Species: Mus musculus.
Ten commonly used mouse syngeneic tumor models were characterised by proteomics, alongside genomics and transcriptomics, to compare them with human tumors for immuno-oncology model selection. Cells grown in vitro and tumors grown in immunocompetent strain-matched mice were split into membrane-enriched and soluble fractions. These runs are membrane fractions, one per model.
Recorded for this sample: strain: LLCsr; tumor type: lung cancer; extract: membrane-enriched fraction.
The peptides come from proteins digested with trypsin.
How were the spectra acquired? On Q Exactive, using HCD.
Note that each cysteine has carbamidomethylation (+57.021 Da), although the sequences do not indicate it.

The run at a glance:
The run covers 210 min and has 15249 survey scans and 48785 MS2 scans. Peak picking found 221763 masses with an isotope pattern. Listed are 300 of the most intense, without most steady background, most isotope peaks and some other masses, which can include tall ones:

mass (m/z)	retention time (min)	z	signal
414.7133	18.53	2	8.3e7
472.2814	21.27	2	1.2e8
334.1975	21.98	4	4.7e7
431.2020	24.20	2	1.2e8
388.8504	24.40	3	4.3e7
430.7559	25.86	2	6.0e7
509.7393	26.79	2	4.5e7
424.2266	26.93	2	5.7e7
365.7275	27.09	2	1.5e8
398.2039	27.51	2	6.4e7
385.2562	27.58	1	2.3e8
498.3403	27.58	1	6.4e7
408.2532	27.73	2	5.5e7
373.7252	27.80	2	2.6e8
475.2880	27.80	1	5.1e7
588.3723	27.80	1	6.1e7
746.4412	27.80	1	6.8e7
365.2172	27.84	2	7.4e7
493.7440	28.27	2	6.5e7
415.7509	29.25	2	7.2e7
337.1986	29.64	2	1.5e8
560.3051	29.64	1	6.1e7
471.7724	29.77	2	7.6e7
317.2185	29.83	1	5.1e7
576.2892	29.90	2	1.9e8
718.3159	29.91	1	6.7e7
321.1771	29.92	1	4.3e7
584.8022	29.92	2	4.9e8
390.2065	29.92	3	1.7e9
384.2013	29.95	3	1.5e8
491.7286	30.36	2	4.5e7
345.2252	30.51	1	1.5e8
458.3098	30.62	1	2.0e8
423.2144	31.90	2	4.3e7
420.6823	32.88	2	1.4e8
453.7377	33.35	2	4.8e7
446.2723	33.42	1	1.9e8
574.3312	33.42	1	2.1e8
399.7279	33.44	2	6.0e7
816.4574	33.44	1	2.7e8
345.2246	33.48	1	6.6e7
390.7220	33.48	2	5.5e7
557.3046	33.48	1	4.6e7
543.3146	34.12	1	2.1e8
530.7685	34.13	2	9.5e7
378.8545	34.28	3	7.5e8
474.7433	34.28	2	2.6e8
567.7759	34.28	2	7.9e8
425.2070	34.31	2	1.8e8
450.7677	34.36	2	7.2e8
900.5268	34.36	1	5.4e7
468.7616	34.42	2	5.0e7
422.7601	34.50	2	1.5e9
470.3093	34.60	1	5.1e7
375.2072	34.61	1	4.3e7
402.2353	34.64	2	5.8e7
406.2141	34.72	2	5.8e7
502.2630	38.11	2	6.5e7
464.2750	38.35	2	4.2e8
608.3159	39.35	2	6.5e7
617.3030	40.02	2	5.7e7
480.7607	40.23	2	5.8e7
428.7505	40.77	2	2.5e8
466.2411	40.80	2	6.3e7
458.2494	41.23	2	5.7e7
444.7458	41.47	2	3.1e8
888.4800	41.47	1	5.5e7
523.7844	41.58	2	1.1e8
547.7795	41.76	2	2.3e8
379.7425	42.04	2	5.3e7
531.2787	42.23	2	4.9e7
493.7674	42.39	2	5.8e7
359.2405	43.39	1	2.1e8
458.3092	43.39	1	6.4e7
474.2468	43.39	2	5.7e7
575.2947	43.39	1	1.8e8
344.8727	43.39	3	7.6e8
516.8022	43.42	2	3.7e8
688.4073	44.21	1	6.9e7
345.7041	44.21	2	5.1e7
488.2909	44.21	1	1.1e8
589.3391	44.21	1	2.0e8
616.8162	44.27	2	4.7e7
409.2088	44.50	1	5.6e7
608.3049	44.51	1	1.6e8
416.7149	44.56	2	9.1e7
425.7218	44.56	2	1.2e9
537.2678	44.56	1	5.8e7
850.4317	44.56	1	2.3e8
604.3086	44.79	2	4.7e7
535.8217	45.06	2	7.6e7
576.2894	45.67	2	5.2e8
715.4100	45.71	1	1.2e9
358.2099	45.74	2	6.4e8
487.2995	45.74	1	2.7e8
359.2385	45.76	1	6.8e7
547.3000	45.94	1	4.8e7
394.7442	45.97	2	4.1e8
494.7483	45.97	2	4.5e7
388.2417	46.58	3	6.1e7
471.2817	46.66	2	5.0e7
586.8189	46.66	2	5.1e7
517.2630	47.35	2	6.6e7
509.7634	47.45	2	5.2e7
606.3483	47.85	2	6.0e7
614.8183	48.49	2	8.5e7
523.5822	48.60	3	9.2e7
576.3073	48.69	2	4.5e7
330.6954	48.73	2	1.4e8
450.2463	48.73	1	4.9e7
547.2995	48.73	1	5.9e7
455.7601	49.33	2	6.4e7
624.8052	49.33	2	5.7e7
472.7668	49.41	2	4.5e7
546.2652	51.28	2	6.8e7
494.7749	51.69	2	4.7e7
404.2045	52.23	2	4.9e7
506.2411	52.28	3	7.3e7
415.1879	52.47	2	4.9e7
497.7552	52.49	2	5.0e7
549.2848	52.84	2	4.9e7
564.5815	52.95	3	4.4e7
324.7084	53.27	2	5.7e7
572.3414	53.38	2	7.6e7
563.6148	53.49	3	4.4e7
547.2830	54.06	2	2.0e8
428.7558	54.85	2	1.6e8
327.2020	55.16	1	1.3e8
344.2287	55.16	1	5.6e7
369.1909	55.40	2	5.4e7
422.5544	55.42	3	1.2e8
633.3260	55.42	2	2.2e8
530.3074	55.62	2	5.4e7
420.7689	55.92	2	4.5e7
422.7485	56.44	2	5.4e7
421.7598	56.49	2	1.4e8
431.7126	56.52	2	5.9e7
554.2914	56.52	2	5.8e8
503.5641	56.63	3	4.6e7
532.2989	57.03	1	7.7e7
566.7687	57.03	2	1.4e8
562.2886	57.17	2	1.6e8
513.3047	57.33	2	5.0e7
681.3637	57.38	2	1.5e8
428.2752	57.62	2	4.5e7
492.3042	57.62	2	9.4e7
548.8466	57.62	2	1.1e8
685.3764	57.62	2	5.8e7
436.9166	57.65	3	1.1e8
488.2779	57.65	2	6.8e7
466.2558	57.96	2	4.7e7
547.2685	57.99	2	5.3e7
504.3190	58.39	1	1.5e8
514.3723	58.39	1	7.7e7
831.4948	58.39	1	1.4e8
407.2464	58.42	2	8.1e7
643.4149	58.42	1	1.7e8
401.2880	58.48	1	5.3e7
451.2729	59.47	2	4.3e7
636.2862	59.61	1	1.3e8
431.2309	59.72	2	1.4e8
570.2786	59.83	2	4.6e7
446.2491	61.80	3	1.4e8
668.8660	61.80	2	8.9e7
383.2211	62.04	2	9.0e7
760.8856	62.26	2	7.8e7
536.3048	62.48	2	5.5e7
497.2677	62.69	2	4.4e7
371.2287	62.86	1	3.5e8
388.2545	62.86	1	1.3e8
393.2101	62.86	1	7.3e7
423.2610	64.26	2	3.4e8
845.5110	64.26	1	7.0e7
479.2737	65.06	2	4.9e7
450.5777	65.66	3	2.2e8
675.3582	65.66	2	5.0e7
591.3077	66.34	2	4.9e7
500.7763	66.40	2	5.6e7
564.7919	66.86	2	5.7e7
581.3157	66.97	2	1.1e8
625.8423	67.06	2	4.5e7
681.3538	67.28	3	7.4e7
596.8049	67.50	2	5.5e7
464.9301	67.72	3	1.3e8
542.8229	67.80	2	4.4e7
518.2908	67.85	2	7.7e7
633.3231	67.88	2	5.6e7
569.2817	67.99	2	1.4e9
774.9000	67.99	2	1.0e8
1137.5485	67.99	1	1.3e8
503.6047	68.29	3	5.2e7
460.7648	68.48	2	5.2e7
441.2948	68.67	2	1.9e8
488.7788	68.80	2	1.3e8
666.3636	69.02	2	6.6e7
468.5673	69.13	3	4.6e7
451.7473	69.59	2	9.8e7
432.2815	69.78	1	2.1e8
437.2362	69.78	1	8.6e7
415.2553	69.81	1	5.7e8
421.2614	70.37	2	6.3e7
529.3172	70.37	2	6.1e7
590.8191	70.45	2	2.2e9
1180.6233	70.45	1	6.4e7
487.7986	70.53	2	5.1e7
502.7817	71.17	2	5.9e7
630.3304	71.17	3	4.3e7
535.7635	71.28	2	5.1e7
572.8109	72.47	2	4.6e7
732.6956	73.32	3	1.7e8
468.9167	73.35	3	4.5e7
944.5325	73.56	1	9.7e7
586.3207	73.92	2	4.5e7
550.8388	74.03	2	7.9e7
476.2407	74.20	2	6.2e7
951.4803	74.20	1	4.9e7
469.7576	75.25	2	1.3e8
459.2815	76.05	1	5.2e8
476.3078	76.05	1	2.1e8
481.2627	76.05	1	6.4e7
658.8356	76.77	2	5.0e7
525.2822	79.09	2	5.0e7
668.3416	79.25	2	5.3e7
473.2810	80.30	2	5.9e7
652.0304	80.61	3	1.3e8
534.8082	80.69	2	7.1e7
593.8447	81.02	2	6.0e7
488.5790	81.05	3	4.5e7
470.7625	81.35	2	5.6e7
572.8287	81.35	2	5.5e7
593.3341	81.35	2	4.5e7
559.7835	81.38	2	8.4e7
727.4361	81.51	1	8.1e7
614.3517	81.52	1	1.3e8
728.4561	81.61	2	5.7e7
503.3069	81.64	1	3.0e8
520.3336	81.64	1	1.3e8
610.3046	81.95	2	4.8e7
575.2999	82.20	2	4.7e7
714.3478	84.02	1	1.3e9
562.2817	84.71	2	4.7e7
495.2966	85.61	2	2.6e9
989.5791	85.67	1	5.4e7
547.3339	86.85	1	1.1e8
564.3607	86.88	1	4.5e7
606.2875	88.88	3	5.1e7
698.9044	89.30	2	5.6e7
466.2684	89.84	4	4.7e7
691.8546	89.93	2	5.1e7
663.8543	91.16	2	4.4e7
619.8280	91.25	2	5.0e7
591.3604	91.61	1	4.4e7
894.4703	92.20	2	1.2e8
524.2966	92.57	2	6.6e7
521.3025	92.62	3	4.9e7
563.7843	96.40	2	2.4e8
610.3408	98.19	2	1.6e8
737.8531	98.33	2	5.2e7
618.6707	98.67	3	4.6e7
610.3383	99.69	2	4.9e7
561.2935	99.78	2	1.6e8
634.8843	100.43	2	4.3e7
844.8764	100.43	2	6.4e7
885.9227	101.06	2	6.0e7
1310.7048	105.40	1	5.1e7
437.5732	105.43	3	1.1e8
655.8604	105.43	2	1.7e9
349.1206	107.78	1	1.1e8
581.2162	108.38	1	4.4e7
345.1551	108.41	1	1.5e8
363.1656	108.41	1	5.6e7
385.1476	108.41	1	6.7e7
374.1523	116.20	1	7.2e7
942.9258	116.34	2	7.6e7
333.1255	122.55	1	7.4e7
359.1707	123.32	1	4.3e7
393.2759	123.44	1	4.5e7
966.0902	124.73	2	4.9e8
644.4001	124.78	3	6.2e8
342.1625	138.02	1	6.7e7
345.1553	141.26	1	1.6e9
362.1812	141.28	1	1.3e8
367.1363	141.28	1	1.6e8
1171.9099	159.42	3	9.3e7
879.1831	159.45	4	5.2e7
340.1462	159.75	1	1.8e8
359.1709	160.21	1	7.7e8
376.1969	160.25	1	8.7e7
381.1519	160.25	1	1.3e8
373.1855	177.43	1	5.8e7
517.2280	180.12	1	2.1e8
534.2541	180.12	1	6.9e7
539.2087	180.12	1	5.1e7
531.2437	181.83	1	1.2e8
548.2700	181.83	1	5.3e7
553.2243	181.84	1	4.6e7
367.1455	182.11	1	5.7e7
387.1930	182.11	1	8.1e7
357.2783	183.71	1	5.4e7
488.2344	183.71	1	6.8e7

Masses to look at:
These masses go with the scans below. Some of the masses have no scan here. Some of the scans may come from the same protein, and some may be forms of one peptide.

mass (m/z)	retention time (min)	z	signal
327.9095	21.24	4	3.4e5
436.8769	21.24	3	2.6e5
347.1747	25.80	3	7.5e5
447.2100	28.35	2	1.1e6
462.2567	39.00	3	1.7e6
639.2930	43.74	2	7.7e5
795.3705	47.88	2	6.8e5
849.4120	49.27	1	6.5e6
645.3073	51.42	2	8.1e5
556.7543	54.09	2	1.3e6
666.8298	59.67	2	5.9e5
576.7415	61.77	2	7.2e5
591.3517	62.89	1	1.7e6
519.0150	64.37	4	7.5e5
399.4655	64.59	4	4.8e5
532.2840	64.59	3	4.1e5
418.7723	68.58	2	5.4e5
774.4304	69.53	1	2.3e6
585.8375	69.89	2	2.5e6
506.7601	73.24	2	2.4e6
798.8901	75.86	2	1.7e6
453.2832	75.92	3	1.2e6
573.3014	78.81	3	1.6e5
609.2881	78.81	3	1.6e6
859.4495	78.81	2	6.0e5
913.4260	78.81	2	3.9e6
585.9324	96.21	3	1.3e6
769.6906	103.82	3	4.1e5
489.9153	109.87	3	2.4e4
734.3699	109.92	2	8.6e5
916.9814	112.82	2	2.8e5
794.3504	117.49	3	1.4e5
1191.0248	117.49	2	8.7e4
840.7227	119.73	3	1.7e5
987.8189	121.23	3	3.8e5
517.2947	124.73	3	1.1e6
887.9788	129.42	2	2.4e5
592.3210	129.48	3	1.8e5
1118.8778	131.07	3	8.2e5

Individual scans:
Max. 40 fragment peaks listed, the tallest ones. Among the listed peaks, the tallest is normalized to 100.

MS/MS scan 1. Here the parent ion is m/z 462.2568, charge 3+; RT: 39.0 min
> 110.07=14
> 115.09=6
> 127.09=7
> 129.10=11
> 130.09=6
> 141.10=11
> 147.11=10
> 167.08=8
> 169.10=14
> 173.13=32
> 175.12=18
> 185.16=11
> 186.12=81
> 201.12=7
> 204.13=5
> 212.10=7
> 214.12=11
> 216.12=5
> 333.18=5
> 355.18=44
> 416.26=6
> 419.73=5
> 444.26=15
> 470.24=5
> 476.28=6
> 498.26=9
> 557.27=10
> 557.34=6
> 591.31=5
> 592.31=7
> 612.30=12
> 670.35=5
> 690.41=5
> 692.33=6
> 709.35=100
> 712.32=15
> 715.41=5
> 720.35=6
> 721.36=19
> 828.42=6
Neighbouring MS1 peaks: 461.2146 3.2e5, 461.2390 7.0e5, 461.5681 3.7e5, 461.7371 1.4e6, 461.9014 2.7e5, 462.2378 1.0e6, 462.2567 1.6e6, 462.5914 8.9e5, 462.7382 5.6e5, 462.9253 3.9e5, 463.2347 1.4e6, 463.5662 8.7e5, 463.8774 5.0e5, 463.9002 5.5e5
Matches: {"RVSTISALSHEGK": "near certain, 99%"}
Protein: Remodeling and spacing factor 1 (Rsf1, E9PWW9)
Ion assignments:
110.07: imm. H
129.10: y1-H2O
130.09: y1-NH3
147.11: y1
186.12: y2-H2O
204.13: y2
214.12: b4-NH3(2+)
333.18: y3
416.26: a4
444.26: b4
470.24: y4
557.27: y5
557.34: b5
591.31: b11(2+)
670.35: y6
715.41: b7
828.42: y8

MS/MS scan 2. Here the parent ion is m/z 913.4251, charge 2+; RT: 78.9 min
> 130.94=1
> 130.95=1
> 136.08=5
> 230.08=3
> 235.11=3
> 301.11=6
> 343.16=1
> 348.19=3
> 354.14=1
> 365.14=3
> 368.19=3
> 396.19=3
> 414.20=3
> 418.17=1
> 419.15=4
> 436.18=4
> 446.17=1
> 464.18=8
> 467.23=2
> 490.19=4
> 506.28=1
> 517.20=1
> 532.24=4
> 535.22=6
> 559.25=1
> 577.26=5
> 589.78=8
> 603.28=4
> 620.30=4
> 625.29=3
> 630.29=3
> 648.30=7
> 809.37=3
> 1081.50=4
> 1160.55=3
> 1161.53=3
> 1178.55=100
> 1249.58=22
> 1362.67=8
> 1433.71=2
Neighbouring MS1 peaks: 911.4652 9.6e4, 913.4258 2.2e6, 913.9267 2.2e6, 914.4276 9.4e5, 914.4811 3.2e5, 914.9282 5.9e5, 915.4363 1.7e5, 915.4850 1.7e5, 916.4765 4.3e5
Matches: {"GGDYALAPGSQSSEMSLR": "very likely, 90%"}
Protein: H-2 class I histocompatibility antigen, D-B alpha chain (H2-D1, P01899) (or a close relative)
Ion assignments:
136.08: imm. Y
230.08: b3
235.11: int(YA)
348.19: int(YAL)
436.18: a5
446.17: b5-H2O
464.18: b5
506.28: y4
559.25: b6-H2O
577.26: b6
589.78: y11(2+)
620.30: a7
625.29: y12(2+)
630.29: b7-H2O
648.30: b7
809.37: y7
1081.50: y10
1160.55: y11-H2O
1161.53: y11-NH3
1178.55: y11
1249.58: y12
1362.67: y13
1433.71: y14

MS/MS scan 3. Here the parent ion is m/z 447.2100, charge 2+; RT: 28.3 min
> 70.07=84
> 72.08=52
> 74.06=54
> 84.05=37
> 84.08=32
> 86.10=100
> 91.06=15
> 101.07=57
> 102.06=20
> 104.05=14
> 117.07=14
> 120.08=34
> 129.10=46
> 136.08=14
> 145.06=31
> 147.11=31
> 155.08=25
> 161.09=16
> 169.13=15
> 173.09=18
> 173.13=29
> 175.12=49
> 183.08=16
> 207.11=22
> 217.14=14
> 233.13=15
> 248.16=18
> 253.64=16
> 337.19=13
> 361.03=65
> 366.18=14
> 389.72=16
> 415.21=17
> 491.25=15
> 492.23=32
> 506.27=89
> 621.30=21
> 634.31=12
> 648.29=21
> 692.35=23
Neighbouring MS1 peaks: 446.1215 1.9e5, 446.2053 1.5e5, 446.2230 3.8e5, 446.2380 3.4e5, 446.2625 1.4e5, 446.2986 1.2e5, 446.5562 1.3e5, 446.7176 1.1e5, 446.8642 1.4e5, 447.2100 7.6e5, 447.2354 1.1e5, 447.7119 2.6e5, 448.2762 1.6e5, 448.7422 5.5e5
Matches: {"SGQDPYAR": "near certain, 98%"}
Protein: Polypeptide N-acetylgalactosaminyltransferase 2 (Galnt2, Q6PB93)
Ion assignments:
70.07: imm. P
84.05: imm. Q-NH3
101.07: imm. Q
117.07: a2
136.08: imm. Y
145.06: b2
175.12: y1
253.64: y4(2+)
366.18: y6-H2O(2+)
506.27: y4
621.30: y5

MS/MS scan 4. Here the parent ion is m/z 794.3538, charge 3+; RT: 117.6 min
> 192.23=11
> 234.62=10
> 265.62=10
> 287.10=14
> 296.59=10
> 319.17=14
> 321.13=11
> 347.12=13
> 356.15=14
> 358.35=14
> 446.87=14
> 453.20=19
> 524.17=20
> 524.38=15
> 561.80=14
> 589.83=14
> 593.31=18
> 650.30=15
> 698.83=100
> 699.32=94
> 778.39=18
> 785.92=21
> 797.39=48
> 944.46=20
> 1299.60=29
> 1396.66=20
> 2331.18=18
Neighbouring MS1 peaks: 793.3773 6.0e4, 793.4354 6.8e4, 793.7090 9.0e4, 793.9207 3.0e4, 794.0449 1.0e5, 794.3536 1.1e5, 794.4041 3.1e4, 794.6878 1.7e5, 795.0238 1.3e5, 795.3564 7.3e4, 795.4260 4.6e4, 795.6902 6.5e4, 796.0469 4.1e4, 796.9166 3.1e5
Matches: {"ESYAFDGSQPPEEFGFSFSPR": "very likely, 90%"}
Protein: HCLS1-associated protein X-1 (Hax1, O35387)
Ion assignments:
453.20: int(PPEE)
593.31: y5
650.30: y11(2+)
698.83: y12(2+)
797.39: y7
944.46: y8
1299.60: y11
1396.66: y12

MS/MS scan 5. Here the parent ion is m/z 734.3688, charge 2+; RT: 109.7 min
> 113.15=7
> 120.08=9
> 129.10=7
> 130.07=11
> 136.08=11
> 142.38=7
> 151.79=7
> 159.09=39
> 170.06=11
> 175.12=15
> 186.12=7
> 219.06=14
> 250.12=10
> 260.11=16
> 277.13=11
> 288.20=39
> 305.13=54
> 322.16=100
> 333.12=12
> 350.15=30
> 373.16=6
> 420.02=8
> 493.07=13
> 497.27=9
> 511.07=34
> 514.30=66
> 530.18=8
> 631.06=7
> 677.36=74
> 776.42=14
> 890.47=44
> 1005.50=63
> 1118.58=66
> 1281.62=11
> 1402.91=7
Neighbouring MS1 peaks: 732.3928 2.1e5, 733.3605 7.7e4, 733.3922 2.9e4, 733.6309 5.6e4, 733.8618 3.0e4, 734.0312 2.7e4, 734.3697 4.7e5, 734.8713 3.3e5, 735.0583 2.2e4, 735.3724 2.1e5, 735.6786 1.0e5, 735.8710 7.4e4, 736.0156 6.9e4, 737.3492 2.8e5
Matches: {"WYLDNVYPELR": "near certain, 99%"}
Protein: Polypeptide N-acetylgalactosaminyltransferase 2 (Galnt2, Q6PB93)
Ion assignments:
136.08: imm. Y
159.09: imm. W
175.12: y1
288.20: y2
322.16: a2
350.15: b2
497.27: y4-NH3
514.30: y4
677.36: y5
890.47: y7
1005.50: y8
1118.58: y9

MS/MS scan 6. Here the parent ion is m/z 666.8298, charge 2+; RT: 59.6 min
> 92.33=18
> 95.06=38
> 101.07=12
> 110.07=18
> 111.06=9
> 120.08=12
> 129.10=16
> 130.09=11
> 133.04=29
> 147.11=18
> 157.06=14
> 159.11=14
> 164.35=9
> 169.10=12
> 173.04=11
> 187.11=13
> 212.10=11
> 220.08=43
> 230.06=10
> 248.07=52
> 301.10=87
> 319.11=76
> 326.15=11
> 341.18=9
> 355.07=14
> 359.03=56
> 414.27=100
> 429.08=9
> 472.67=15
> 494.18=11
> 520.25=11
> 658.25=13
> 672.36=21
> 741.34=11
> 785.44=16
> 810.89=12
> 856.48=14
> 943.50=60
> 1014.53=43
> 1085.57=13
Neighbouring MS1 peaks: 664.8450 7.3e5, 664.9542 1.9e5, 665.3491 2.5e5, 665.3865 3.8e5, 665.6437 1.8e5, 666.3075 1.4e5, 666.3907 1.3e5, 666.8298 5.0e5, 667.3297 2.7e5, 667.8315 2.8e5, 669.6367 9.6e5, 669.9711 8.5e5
Matches: {"CSAASALEEPAVK": "near certain, 99%"}
Protein: Remodeling and spacing factor 1 (Rsf1, E9PWW9)
Ion assignments:
129.10: y1-H2O
130.09: y1-NH3
133.04: a1
147.11: y1
169.10: int(PA)
220.08: a2
230.06: b2-H2O
248.07: b2
301.10: b3-H2O
319.11: b3
414.27: y4
672.36: y6
785.44: y7
856.48: y8
943.50: y9
1014.53: y10
1085.57: y11

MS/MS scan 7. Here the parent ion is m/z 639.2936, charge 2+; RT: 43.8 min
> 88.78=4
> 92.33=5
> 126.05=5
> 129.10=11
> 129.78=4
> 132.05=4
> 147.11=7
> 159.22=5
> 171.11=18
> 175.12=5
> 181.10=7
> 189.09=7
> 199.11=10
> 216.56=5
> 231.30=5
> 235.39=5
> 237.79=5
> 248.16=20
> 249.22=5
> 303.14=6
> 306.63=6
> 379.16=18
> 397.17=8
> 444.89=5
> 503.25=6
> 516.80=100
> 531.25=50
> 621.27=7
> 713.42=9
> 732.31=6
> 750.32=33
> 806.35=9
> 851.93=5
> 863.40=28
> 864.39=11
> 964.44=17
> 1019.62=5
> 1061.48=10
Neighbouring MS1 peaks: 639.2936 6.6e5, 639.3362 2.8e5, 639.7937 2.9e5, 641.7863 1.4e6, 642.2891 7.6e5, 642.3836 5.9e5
Matches: {"ESPTLEDEETK": "near certain, 99%"}
Protein: Remodeling and spacing factor 1 (Rsf1, E9PWW9)
Ion assignments:
129.10: y1-H2O
147.11: y1
171.11: int(PT-CO)
181.10: int(PT-H2O)
189.09: a2
199.11: int(PT)
248.16: y2
397.17: b4-H2O
531.25: y9(2+)
621.27: y5
732.31: y6-H2O
750.32: y6
863.40: y7
964.44: y8
1061.48: y9

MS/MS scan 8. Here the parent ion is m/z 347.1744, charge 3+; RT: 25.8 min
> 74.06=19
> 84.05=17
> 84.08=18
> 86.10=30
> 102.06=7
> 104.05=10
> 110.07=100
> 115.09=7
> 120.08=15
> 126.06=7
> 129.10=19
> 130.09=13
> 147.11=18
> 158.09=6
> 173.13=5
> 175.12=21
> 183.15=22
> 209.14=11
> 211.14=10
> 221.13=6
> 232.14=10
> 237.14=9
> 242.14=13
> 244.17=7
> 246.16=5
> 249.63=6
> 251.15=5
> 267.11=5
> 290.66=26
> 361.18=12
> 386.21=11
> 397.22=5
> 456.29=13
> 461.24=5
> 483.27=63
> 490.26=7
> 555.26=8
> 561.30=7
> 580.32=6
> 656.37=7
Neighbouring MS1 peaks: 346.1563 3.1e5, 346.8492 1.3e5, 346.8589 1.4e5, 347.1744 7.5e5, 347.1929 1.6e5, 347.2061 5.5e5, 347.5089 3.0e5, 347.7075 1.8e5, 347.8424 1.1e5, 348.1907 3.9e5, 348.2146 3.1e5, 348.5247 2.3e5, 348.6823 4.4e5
Matches: {"HVTFGHEGR": "near certain, 99%"}
Protein: Leucine-rich repeats and immunoglobulin-like domains protein 1 (Lrig1, P70193)
Ion assignments:
74.06: imm. T
84.05: imm. E-H2O
102.06: imm. E
110.07: imm. H
120.08: imm. F
158.09: y1-NH3
175.12: y1
209.14: a2
232.14: y2
237.14: b2
249.63: y4(2+)
361.18: y3
555.26: y5

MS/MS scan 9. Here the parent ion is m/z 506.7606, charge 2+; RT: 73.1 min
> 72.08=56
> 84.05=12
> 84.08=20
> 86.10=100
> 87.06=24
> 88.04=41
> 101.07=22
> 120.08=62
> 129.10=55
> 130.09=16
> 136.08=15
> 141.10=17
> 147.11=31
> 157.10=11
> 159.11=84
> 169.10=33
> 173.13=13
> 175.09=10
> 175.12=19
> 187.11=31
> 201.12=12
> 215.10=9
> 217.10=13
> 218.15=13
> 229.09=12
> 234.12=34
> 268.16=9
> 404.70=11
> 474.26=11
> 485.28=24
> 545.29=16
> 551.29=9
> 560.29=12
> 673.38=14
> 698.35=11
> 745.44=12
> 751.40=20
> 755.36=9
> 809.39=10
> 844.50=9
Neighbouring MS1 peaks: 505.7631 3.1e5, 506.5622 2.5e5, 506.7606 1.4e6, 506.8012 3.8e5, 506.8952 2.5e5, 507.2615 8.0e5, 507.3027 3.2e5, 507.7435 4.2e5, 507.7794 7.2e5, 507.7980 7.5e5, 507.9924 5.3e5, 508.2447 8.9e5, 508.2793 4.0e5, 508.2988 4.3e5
Matches: {"SVQFDAFAK": "near certain, 99%"}
Protein: Leucine-rich repeats and immunoglobulin-like domains protein 1 (Lrig1, P70193)
Ion assignments:
72.08: imm. V
84.05: imm. Q-NH3
84.08: imm. K-NH3
88.04: imm. D
101.07: imm. Q
120.08: imm. F
129.10: y1-H2O
130.09: y1-NH3
147.11: y1
159.11: a2
169.10: b2-H2O
187.11: b2
201.12: y2-NH3
218.15: y2
404.70: y7-H2O(2+)
551.29: y5
698.35: y6
809.39: y7-NH3

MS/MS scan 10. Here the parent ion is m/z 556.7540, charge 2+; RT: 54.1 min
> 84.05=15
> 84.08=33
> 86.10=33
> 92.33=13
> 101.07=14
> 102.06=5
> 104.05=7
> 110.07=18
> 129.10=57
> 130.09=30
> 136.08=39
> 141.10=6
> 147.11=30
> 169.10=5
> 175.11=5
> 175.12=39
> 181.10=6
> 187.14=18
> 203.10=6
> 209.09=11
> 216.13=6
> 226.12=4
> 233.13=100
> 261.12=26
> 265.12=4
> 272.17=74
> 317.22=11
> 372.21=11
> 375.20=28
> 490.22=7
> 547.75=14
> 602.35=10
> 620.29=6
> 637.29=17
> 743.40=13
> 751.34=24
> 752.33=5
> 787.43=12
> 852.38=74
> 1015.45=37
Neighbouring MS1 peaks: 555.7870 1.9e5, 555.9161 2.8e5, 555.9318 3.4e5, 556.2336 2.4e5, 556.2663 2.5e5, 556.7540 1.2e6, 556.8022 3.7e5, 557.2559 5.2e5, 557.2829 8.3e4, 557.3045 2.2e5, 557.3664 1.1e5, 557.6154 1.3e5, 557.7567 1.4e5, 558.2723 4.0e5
Matches: unknown

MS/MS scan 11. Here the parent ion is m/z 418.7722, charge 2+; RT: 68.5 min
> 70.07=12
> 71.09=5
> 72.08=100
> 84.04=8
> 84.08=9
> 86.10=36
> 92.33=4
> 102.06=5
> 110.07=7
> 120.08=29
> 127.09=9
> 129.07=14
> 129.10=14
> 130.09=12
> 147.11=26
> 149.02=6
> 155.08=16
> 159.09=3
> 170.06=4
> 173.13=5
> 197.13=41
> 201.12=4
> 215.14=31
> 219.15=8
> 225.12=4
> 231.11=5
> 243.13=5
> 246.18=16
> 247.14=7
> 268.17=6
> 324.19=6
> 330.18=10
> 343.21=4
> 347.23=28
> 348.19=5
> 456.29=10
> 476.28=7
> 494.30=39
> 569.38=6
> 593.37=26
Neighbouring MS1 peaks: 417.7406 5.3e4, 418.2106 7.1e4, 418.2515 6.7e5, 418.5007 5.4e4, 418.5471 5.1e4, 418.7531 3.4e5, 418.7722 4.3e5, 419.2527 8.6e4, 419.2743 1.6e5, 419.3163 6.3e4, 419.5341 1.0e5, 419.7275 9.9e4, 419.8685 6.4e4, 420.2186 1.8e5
Matches: {"GPLLLAPR": "near certain, 98%"}
Protein: Leucine-rich repeats and immunoglobulin-like domains protein 1 (Lrig1, P70193)
Ion assignments:
70.07: imm. P
86.10: imm. L/I
127.09: a2
155.08: b2
268.17: b3
343.21: y3
456.29: y4
569.38: y5

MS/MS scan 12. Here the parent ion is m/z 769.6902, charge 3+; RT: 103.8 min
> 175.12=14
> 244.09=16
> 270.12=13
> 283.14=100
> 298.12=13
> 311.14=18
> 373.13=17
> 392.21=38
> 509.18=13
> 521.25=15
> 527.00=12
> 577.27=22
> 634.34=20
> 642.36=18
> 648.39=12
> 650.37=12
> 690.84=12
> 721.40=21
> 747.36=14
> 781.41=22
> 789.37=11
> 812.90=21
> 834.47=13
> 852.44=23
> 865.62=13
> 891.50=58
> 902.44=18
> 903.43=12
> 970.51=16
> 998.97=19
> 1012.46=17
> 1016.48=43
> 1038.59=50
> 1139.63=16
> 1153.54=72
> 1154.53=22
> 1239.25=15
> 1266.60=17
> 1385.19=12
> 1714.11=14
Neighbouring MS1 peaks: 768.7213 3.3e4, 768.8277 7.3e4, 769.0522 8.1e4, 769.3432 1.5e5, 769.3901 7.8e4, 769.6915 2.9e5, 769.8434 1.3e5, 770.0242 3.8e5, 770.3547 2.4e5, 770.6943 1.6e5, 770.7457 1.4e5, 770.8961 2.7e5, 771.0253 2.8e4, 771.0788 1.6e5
Matches: {"YFDQEMLNIHNLNYYSSR": "near certain, 99%"}
Protein: Dolichyl pyrophosphate Glc1Man9GlcNAc2 alpha-1,3-glucosyltransferase (Alg8, Q6P8H8)
Ion assignments:
175.12: y1
244.09: int(DQ)
283.14: a2
311.14: b2
373.13: int(DQE)
577.27: y9(2+)
690.84: y11(2+)
747.36: y12(2+)
789.37: y6
812.90: y13(2+)
902.44: y7
998.97: y16(2+)
1016.48: y8
1153.54: y9
1154.53: b9
1266.60: y10

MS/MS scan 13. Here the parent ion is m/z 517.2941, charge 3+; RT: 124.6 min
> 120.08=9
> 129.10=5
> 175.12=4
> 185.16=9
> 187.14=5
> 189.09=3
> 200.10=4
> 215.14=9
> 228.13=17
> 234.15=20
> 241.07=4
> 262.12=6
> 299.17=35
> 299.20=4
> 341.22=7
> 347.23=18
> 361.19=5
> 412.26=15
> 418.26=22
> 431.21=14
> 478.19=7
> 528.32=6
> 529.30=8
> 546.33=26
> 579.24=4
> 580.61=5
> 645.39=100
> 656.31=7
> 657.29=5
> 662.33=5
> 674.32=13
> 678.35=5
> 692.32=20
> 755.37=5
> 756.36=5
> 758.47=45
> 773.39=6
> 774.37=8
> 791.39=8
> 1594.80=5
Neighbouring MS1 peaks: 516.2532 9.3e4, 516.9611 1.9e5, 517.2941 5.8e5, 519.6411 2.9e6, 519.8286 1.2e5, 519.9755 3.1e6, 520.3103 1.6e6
Matches: unassigned

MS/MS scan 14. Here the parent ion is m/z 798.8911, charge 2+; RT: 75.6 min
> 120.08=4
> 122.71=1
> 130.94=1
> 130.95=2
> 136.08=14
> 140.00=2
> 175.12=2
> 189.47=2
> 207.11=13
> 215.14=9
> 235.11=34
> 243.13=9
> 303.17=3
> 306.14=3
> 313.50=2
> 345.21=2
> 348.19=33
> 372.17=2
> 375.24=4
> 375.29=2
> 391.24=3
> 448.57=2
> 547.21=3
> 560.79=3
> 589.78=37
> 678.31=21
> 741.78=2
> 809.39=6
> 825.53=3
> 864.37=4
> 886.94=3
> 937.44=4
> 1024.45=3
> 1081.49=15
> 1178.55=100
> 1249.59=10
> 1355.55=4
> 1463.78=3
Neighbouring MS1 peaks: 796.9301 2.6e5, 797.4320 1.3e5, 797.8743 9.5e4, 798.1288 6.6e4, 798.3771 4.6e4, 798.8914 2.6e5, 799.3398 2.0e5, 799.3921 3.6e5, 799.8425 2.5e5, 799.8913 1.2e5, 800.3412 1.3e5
Relative to scan 2, the neutral mass is about 229.07 Da lighter. Shared peaks include that scan's y7, y10, y11, y11(2+) and y12. Shifted by that mass: that scan's b5 to 235.11 (b2 here), b6 to 348.19 (b3 here).
Matches: {"YALAPGSQSSEMSLR": "near certain, 99%"}
Protein: H-2 class I histocompatibility antigen, D-B alpha chain (H2-D1, P01899) (or a close relative)
Ion assignments:
136.08: imm. Y
175.12: y1
207.11: a2
235.11: b2
348.19: b3
375.24: y3
589.78: y11(2+)
809.39: y7
937.44: y8
1024.45: y9
1081.49: y10
1178.55: y11
1249.59: y12

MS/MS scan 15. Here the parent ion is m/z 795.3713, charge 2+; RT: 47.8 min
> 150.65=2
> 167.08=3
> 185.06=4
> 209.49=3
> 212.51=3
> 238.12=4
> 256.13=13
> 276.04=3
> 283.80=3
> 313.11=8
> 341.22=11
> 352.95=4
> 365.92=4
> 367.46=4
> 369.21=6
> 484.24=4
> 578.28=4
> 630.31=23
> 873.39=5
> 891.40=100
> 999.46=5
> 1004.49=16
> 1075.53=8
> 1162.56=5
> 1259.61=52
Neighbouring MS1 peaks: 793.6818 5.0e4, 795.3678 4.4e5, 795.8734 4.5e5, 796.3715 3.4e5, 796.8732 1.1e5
Matches: {"DSQPSALPSEQESSK": "very likely, 90%"}
Protein: Remodeling and spacing factor 1 (Rsf1, E9PWW9)
Ion assignments:
185.06: b2-H2O
238.12: int(PSA-H2O)
256.13: int(PSA)
313.11: b3-H2O
369.21: int(PSAL)
578.28: y5
630.31: y12(2+)
873.39: y8-H2O
891.40: y8
1004.49: y9
1075.53: y10
1162.56: y11
1259.61: y12

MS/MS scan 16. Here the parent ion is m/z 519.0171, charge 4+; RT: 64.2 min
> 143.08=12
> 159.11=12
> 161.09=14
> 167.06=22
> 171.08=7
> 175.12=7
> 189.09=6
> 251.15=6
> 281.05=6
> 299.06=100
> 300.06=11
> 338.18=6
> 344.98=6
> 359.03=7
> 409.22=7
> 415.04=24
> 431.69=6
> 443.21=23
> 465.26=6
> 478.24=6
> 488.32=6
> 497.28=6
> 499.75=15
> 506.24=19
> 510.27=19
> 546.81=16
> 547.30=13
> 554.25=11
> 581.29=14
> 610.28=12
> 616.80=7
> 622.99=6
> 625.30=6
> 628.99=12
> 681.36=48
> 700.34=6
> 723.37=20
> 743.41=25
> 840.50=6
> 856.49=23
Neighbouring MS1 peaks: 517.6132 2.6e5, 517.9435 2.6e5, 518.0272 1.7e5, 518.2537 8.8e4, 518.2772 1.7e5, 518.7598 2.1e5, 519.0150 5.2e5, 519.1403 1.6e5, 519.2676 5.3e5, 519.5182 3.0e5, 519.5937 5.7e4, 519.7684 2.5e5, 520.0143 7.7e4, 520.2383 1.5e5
Matches: {"STEGSLHPGDVHIQINSGPK": "very likely, 90%"}
Protein: E3 ubiquitin-protein ligase RNFT1 (Rnft1, Q9DCN7)
Ion assignments:
161.09: a2
171.08: b2-H2O
189.09: b2
338.18: int(SLH)
497.28: y9(2+)
506.24: int(PGDVH)
546.81: y10(2+)
628.99: y18(3+)
681.36: y13(2+)
743.41: y7
856.49: y8

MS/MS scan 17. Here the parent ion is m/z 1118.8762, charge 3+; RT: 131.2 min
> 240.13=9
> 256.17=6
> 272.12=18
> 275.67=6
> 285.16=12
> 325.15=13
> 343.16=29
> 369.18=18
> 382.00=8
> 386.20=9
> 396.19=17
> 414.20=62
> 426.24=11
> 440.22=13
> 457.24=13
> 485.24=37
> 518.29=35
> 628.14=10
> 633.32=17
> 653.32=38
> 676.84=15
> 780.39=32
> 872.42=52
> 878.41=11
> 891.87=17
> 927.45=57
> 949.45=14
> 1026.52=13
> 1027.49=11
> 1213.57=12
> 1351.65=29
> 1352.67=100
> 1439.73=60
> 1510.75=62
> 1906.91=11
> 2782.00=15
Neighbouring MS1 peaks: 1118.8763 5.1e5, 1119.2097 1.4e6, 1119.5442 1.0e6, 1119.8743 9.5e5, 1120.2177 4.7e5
Matches: {"AEAAAAPAPAAGPGQMSFTFASPTQVFFDSANVK": "very likely, 90%"}
Protein: ATP synthase F(1) complex subunit delta, mitochondrial (Atp5f1d, Q9D3D9)
Ion assignments:
240.13: int(AAP)
272.12: b3
285.16: int(ANV)
325.15: b4-H2O
343.16: b4
386.20: a5
396.19: b5-H2O
414.20: b5
457.24: a6
485.24: b6
518.29: y5
633.32: y6
653.32: b8
676.84: y12(2+)
780.39: y7
927.45: y8
1026.52: y9
1351.65: y26(2+)
1352.67: y12
1439.73: y13
1510.75: y14

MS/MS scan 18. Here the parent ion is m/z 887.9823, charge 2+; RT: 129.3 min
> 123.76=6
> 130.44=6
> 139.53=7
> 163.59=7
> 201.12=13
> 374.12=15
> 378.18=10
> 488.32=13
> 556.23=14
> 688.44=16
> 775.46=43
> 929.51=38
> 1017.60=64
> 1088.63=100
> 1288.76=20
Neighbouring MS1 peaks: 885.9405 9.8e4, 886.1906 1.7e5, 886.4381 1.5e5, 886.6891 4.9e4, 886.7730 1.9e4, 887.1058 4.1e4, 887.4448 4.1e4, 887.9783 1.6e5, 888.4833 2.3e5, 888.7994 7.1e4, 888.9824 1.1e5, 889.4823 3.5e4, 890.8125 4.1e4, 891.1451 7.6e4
Matches: {"LDEESLAELSSLSILR": "very likely, 90%"}
Protein: Leucine-rich repeats and immunoglobulin-like domains protein 1 (Lrig1, P70193)
Ion assignments:
201.12: a2
488.32: y4
556.23: b5-H2O
688.44: y6
775.46: y7
1017.60: y9
1088.63: y10
1288.76: y12

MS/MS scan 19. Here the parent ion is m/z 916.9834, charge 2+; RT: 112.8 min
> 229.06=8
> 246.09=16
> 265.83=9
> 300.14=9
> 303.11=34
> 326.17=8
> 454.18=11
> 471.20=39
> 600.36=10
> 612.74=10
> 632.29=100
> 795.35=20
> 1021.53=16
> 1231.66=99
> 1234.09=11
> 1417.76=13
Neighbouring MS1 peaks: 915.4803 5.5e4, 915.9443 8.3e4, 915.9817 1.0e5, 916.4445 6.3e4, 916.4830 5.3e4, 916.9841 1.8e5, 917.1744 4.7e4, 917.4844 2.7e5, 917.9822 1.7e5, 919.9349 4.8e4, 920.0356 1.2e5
Matches: {"MNGISVPIILYPDGSEK": "very likely, 90%"}
Protein: Glycoprotein integral membrane protein 1 (Ginm1, Q91WR6)
Ion assignments:
229.06: b2-NH3
246.09: b2
303.11: b3
632.29: y6
795.35: y7
1021.53: y9
1231.66: y11
1417.76: y13

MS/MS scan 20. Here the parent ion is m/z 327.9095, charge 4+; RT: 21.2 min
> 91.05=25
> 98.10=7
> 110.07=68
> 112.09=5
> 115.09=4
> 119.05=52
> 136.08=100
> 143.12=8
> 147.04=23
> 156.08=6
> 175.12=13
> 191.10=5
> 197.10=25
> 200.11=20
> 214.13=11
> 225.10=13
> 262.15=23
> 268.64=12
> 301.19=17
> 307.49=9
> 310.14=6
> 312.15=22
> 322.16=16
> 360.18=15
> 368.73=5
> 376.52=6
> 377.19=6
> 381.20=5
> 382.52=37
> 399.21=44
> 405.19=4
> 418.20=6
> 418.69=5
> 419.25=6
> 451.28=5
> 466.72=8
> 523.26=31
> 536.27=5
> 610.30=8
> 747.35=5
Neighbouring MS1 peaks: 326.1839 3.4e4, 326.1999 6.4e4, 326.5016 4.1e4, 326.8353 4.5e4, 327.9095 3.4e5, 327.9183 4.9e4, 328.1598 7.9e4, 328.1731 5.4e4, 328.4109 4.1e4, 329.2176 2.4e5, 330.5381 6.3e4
Matches: {"YGRPPDSHHSR": "very likely, 90%"}
Protein: Serine/arginine-rich splicing factor 2 (Srsf2, Q62093)
Ion assignments:
110.07: imm. H
112.09: imm. R-NH3
136.08: imm. Y
175.12: y1
191.10: y3-H2O(2+)
197.10: int(SH-CO)
200.11: y3(2+)
214.13: int(GR)
225.10: int(SH)
262.15: y2
268.64: y4(2+)
310.14: int(PPD)
312.15: y5(2+)
377.19: b3
381.20: y3-H2O
382.52: y10(3+)
399.21: y3
418.20: y7(2+)
466.72: y8(2+)
536.27: y4

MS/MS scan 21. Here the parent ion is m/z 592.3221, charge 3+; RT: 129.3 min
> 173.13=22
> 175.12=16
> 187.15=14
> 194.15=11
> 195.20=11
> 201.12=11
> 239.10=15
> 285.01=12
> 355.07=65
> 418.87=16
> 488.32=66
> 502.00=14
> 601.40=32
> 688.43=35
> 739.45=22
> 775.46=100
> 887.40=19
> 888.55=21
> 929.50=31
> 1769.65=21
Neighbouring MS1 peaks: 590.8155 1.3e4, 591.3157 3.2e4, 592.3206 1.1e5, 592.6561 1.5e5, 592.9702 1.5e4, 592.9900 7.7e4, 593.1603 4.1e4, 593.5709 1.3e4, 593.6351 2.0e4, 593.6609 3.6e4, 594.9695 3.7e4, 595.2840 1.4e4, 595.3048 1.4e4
The same neutral mass as scan 18, in a different charge state and at about the same time. The peaks in common include scan 18's y4, y6 and y7.
Matches: {"LDEESLAELSSLSILR": "very likely, 90%"}
Protein: Leucine-rich repeats and immunoglobulin-like domains protein 1 (Lrig1, P70193)
Ion assignments:
175.12: y1
201.12: a2
488.32: y4
601.40: y5
688.43: y6
775.46: y7
887.40: b8
888.55: y8

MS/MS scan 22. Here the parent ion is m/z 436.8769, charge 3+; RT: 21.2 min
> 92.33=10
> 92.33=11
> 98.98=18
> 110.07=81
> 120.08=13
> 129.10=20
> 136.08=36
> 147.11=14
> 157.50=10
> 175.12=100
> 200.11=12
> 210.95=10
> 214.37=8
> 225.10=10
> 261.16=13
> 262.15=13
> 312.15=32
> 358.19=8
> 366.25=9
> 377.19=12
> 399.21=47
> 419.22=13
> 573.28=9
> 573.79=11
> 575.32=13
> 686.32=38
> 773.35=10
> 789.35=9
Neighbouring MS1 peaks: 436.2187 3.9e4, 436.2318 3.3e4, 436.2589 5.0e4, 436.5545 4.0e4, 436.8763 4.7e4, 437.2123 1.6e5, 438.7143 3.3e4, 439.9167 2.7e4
Same neutral mass as scan 20, in a different charge state and at about the same time. Shared peaks include scan 20's b3, y1, y2, y3, y3(2+) and y5(2+).
Matches: {"YGRPPDSHHSR": "very likely, 90%"}
Protein: Serine/arginine-rich splicing factor 2 (Srsf2, Q62093)
Ion assignments:
110.07: imm. H
136.08: imm. Y
175.12: y1
200.11: y3(2+)
225.10: int(SH)
262.15: y2
312.15: y5(2+)
377.19: b3
399.21: y3
573.28: y10(2+)
686.32: b6
773.35: b7

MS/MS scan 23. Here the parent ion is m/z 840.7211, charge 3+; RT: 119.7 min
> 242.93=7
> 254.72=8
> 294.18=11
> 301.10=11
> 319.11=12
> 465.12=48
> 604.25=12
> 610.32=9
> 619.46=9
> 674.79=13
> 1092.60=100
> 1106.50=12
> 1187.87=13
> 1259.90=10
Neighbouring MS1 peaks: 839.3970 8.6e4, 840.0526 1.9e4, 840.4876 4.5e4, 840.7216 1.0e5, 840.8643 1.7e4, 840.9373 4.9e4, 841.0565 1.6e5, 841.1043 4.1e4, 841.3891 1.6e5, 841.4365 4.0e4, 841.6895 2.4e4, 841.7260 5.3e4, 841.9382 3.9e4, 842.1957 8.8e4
Matches: {"CSAVWSEDGCIYPATITSIDFK": "toss-up, 60%", "none of these": "toss-up, 40%"}
Protein: Survival motor neuron protein (Smn1, P97801), if the peptide is right
Ion assignments:
294.18: y2
301.10: b3-H2O
319.11: b3
604.25: b5
1092.60: y10

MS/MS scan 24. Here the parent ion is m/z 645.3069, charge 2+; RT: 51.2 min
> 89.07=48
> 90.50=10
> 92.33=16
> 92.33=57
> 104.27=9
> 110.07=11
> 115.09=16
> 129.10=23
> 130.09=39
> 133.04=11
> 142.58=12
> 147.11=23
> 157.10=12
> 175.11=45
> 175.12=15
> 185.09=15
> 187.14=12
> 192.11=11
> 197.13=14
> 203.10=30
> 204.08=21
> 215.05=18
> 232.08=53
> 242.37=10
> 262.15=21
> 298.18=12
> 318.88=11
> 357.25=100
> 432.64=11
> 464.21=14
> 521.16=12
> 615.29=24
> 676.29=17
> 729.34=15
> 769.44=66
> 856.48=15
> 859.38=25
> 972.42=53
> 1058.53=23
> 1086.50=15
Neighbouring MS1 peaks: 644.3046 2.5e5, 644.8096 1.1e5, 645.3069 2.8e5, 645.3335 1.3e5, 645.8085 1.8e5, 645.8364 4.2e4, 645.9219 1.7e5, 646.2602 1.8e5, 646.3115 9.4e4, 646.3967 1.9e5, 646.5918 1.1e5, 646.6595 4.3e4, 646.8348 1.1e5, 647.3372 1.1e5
Matches: {"ACDSSPESVPLK": "very likely, 90%"}
Protein: Leucine-rich repeats and immunoglobulin-like domains protein 1 (Lrig1, P70193)
Ion assignments:
129.10: y1-H2O
130.09: y1-NH3
133.04: imm. C(cam)
147.11: y1
204.08: a2
232.08: b2
357.25: y3
521.16: b5
769.44: y7
856.48: y8
1058.53: y10

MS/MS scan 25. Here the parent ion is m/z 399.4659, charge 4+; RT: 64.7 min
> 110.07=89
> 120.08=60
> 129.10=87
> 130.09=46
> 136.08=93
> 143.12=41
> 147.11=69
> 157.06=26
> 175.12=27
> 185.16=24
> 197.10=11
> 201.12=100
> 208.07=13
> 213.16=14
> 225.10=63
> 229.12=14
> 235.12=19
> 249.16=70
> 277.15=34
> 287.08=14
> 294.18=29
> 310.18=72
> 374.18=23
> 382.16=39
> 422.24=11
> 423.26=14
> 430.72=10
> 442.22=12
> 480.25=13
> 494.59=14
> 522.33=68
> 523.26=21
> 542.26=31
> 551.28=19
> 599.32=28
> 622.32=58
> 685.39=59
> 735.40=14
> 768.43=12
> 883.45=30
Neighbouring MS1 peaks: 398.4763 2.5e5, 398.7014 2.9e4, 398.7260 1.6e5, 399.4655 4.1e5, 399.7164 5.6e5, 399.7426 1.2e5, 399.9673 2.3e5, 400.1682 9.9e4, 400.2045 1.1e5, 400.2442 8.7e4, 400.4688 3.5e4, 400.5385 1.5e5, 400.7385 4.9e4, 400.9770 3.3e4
Matches: {"LSHNAISHIAEGAFK": "near certain, 99%"}
Protein: Leucine-rich repeats and immunoglobulin-like domains protein 1 (Lrig1, P70193)
Ion assignments:
110.07: imm. H
120.08: imm. F
129.10: y1-H2O
130.09: y1-NH3
147.11: y1
201.12: b2
277.15: y2-NH3
294.18: y2
422.24: y4
430.72: b8(2+)
480.25: y9(2+)
494.59: y14(3+)
523.26: b5
551.28: y5
622.32: y6
735.40: y7

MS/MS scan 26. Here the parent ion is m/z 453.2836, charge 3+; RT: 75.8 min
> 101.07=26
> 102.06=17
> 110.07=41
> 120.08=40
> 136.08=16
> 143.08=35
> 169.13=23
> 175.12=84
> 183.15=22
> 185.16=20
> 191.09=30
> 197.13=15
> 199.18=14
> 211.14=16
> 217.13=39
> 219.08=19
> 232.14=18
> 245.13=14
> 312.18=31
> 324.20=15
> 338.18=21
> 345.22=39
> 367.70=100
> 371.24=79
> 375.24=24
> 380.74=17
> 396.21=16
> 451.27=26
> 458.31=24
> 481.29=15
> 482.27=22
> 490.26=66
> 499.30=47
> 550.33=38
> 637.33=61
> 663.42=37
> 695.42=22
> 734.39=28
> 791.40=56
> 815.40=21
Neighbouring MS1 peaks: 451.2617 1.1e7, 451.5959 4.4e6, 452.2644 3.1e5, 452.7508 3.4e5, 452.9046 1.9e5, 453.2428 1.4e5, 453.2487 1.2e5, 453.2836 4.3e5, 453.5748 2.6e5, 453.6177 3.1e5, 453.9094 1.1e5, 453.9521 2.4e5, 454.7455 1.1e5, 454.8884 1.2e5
Matches: {"ISHLVLPVQPVR": "near certain, 99%"}
Protein: Torsin-1A-interacting protein 2 (Tor1aip2, Q8BYU6)
Ion assignments:
101.07: imm. Q
110.07: imm. H
175.12: y1
217.13: b4-H2O(2+)
338.18: b3
371.24: y3
380.74: b7(2+)
451.27: b4
481.29: y4-H2O
482.27: y4-NH3
499.30: y4
550.33: b5
663.42: b6
695.42: y6

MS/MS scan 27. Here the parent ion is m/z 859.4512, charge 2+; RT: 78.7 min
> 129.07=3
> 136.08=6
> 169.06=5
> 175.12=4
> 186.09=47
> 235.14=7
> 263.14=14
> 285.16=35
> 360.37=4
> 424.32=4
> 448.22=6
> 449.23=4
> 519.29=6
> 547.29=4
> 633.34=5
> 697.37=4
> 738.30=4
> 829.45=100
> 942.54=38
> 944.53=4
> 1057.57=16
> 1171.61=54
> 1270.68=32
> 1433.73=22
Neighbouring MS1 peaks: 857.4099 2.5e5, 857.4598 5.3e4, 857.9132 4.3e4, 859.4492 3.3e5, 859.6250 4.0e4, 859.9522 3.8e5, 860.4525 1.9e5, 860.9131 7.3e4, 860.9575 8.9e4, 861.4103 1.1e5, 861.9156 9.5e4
Matches: {"GQVYVNDLPVNSGVTR": "near certain, 99%"}
Protein: Glycoprotein integral membrane protein 1 (Ginm1, Q91WR6)
Ion assignments:
136.08: imm. Y
169.06: b2-NH3
175.12: y1
186.09: b2
235.14: int(VY-CO)
263.14: int(VY)
285.16: b3
448.22: b4
519.29: y5
547.29: b5
829.45: y8
942.54: y9
1057.57: y10
1171.61: y11
1270.68: y12
1433.73: y13

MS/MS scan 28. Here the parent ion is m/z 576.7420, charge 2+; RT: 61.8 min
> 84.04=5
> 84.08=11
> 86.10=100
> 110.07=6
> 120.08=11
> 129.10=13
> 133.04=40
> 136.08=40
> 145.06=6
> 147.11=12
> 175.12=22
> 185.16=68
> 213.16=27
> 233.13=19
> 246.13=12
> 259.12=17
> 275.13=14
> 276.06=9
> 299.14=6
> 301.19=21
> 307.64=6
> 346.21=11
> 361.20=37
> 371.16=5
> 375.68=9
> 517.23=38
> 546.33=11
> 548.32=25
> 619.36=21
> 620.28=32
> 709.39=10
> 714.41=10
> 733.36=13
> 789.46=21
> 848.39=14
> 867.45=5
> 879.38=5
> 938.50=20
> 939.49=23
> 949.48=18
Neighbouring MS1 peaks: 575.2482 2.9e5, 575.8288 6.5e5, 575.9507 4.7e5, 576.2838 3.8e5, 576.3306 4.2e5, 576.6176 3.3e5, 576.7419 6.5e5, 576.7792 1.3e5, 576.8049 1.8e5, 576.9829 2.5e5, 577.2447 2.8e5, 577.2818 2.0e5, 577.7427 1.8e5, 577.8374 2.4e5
Matches: {"SGCDLGSDWR": "near certain, 99%"}
Protein: H-2 class I histocompatibility antigen, D-B alpha chain (H2-D1, P01899)
Ion assignments:
86.10: imm. L/I
133.04: imm. C(cam)
145.06: b2
175.12: y1
361.20: y2
620.28: y5
733.36: y6
848.39: y7

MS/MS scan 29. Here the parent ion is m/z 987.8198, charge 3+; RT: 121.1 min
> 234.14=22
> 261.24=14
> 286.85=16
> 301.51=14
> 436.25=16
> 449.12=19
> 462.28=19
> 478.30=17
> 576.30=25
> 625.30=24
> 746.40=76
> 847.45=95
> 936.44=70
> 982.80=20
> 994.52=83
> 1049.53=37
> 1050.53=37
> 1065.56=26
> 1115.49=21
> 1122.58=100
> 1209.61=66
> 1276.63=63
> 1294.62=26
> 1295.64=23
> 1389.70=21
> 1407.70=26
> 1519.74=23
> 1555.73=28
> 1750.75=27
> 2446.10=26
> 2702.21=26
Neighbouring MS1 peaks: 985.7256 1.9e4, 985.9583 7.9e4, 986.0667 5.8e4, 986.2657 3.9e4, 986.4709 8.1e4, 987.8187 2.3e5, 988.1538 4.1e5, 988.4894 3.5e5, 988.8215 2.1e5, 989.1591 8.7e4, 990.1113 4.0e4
Matches: {"VLDLDHNEISGTIEDTSGAFTGLDNLSK": "very likely, 90%"}
Protein: Leucine-rich repeats and immunoglobulin-like domains protein 1 (Lrig1, P70193)
Ion assignments:
234.14: y2
576.30: y5
746.40: y7
847.45: y8
936.44: b8
994.52: y9
1049.53: b9
1050.53: b9 13C
1065.56: y10
1122.58: y11
1209.61: y12
1276.63: b12-H2O
1294.62: b12
1389.70: b13-H2O
1407.70: b13
1519.74: b14-NH3

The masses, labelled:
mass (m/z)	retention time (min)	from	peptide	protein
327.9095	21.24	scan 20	YGRPPDSHHSR	Srsf2
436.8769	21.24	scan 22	YGRPPDSHHSR	Srsf2
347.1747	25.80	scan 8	HVTFGHEGR	Lrig1
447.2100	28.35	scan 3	SGQDPYAR	Galnt2
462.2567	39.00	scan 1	RVSTISALSHEGK	Rsf1
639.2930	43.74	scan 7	ESPTLEDEETK	Rsf1
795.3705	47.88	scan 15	DSQPSALPSEQESSK	Rsf1
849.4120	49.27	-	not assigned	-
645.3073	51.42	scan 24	ACDSSPESVPLK	Lrig1
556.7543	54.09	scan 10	not assigned	-
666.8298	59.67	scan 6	CSAASALEEPAVK	Rsf1
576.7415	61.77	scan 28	SGCDLGSDWR	H2-D1
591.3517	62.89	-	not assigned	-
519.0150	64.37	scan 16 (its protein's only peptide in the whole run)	STEGSLHPGDVHIQINSGPK	Rnft1 (rests on one peptide)
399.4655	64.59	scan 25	LSHNAISHIAEGAFK	Lrig1
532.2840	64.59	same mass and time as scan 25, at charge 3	LSHNAISHIAEGAFK	Lrig1
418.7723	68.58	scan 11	GPLLLAPR	Lrig1
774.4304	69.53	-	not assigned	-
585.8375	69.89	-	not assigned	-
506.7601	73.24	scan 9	SVQFDAFAK	Lrig1
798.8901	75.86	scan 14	YALAPGSQSSEMSLR	H2-D1 (or a close relative)
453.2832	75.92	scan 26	ISHLVLPVQPVR	Tor1aip2
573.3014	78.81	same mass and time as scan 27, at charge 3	GQVYVNDLPVNSGVTR	Ginm1
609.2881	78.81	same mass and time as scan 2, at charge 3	GGDYALAPGSQSSEMSLR	H2-D1 (or a close relative)
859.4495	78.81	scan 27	GQVYVNDLPVNSGVTR	Ginm1
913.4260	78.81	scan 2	GGDYALAPGSQSSEMSLR	H2-D1 (or a close relative)
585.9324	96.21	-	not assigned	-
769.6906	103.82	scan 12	YFDQEMLNIHNLNYYSSR	Alg8
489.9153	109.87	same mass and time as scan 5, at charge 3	WYLDNVYPELR	Galnt2
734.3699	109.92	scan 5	WYLDNVYPELR	Galnt2
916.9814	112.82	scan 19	MNGISVPIILYPDGSEK	Ginm1
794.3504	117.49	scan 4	ESYAFDGSQPPEEFGFSFSPR	Hax1
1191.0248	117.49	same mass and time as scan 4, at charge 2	ESYAFDGSQPPEEFGFSFSPR	Hax1
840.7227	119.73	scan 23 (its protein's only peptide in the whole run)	CSAVWSEDGCIYPATITSIDFK (uncertain)	Smn1, if the peptide is right (rests on one peptide)
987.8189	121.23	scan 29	VLDLDHNEISGTIEDTSGAFTGLDNLSK	Lrig1
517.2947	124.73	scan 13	not assigned	-
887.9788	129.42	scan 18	LDEESLAELSSLSILR	Lrig1
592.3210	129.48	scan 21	LDEESLAELSSLSILR	Lrig1
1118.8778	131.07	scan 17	AEAAAAPAPAAGPGQMSFTFASPTQVFFDSANVK	Atp5f1d

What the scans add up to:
- Scans 1, 6, 7 and 15: 4 peptides of Remodeling and spacing factor 1 (Rsf1, E9PWW9). These scans cover residues 231-241, 270-282, 431-443 and 1326-1340 of its 1441 residues.
- Scans 2, 14 and 28: 3 peptides of H-2 class I histocompatibility antigen, D-B alpha chain (H2-D1, P01899). These scans cover residues 123-132 and 341-358 of its 362 residues. 2 of the peptides could also come from a close relative.
- Scans 3 and 5: 2 peptides of Polypeptide N-acetylgalactosaminyltransferase 2 (Galnt2, Q6PB93). These scans cover residues 93-100 and 427-437 of its 570 residues.
- Scans 8, 9, 11, 18, 21, 24, 25 and 29: 7 peptides of Leucine-rich repeats and immunoglobulin-like domains protein 1 (Lrig1, P70193). These scans cover residues 324-354, 361-388, 422-430, 568-576, 1063-1074 and 1083-1090 of its 1091 residues.
- Scans 19 and 27: 2 peptides of Glycoprotein integral membrane protein 1 (Ginm1, Q91WR6). These scans cover residues 68-83 and 300-316 of its 327 residues.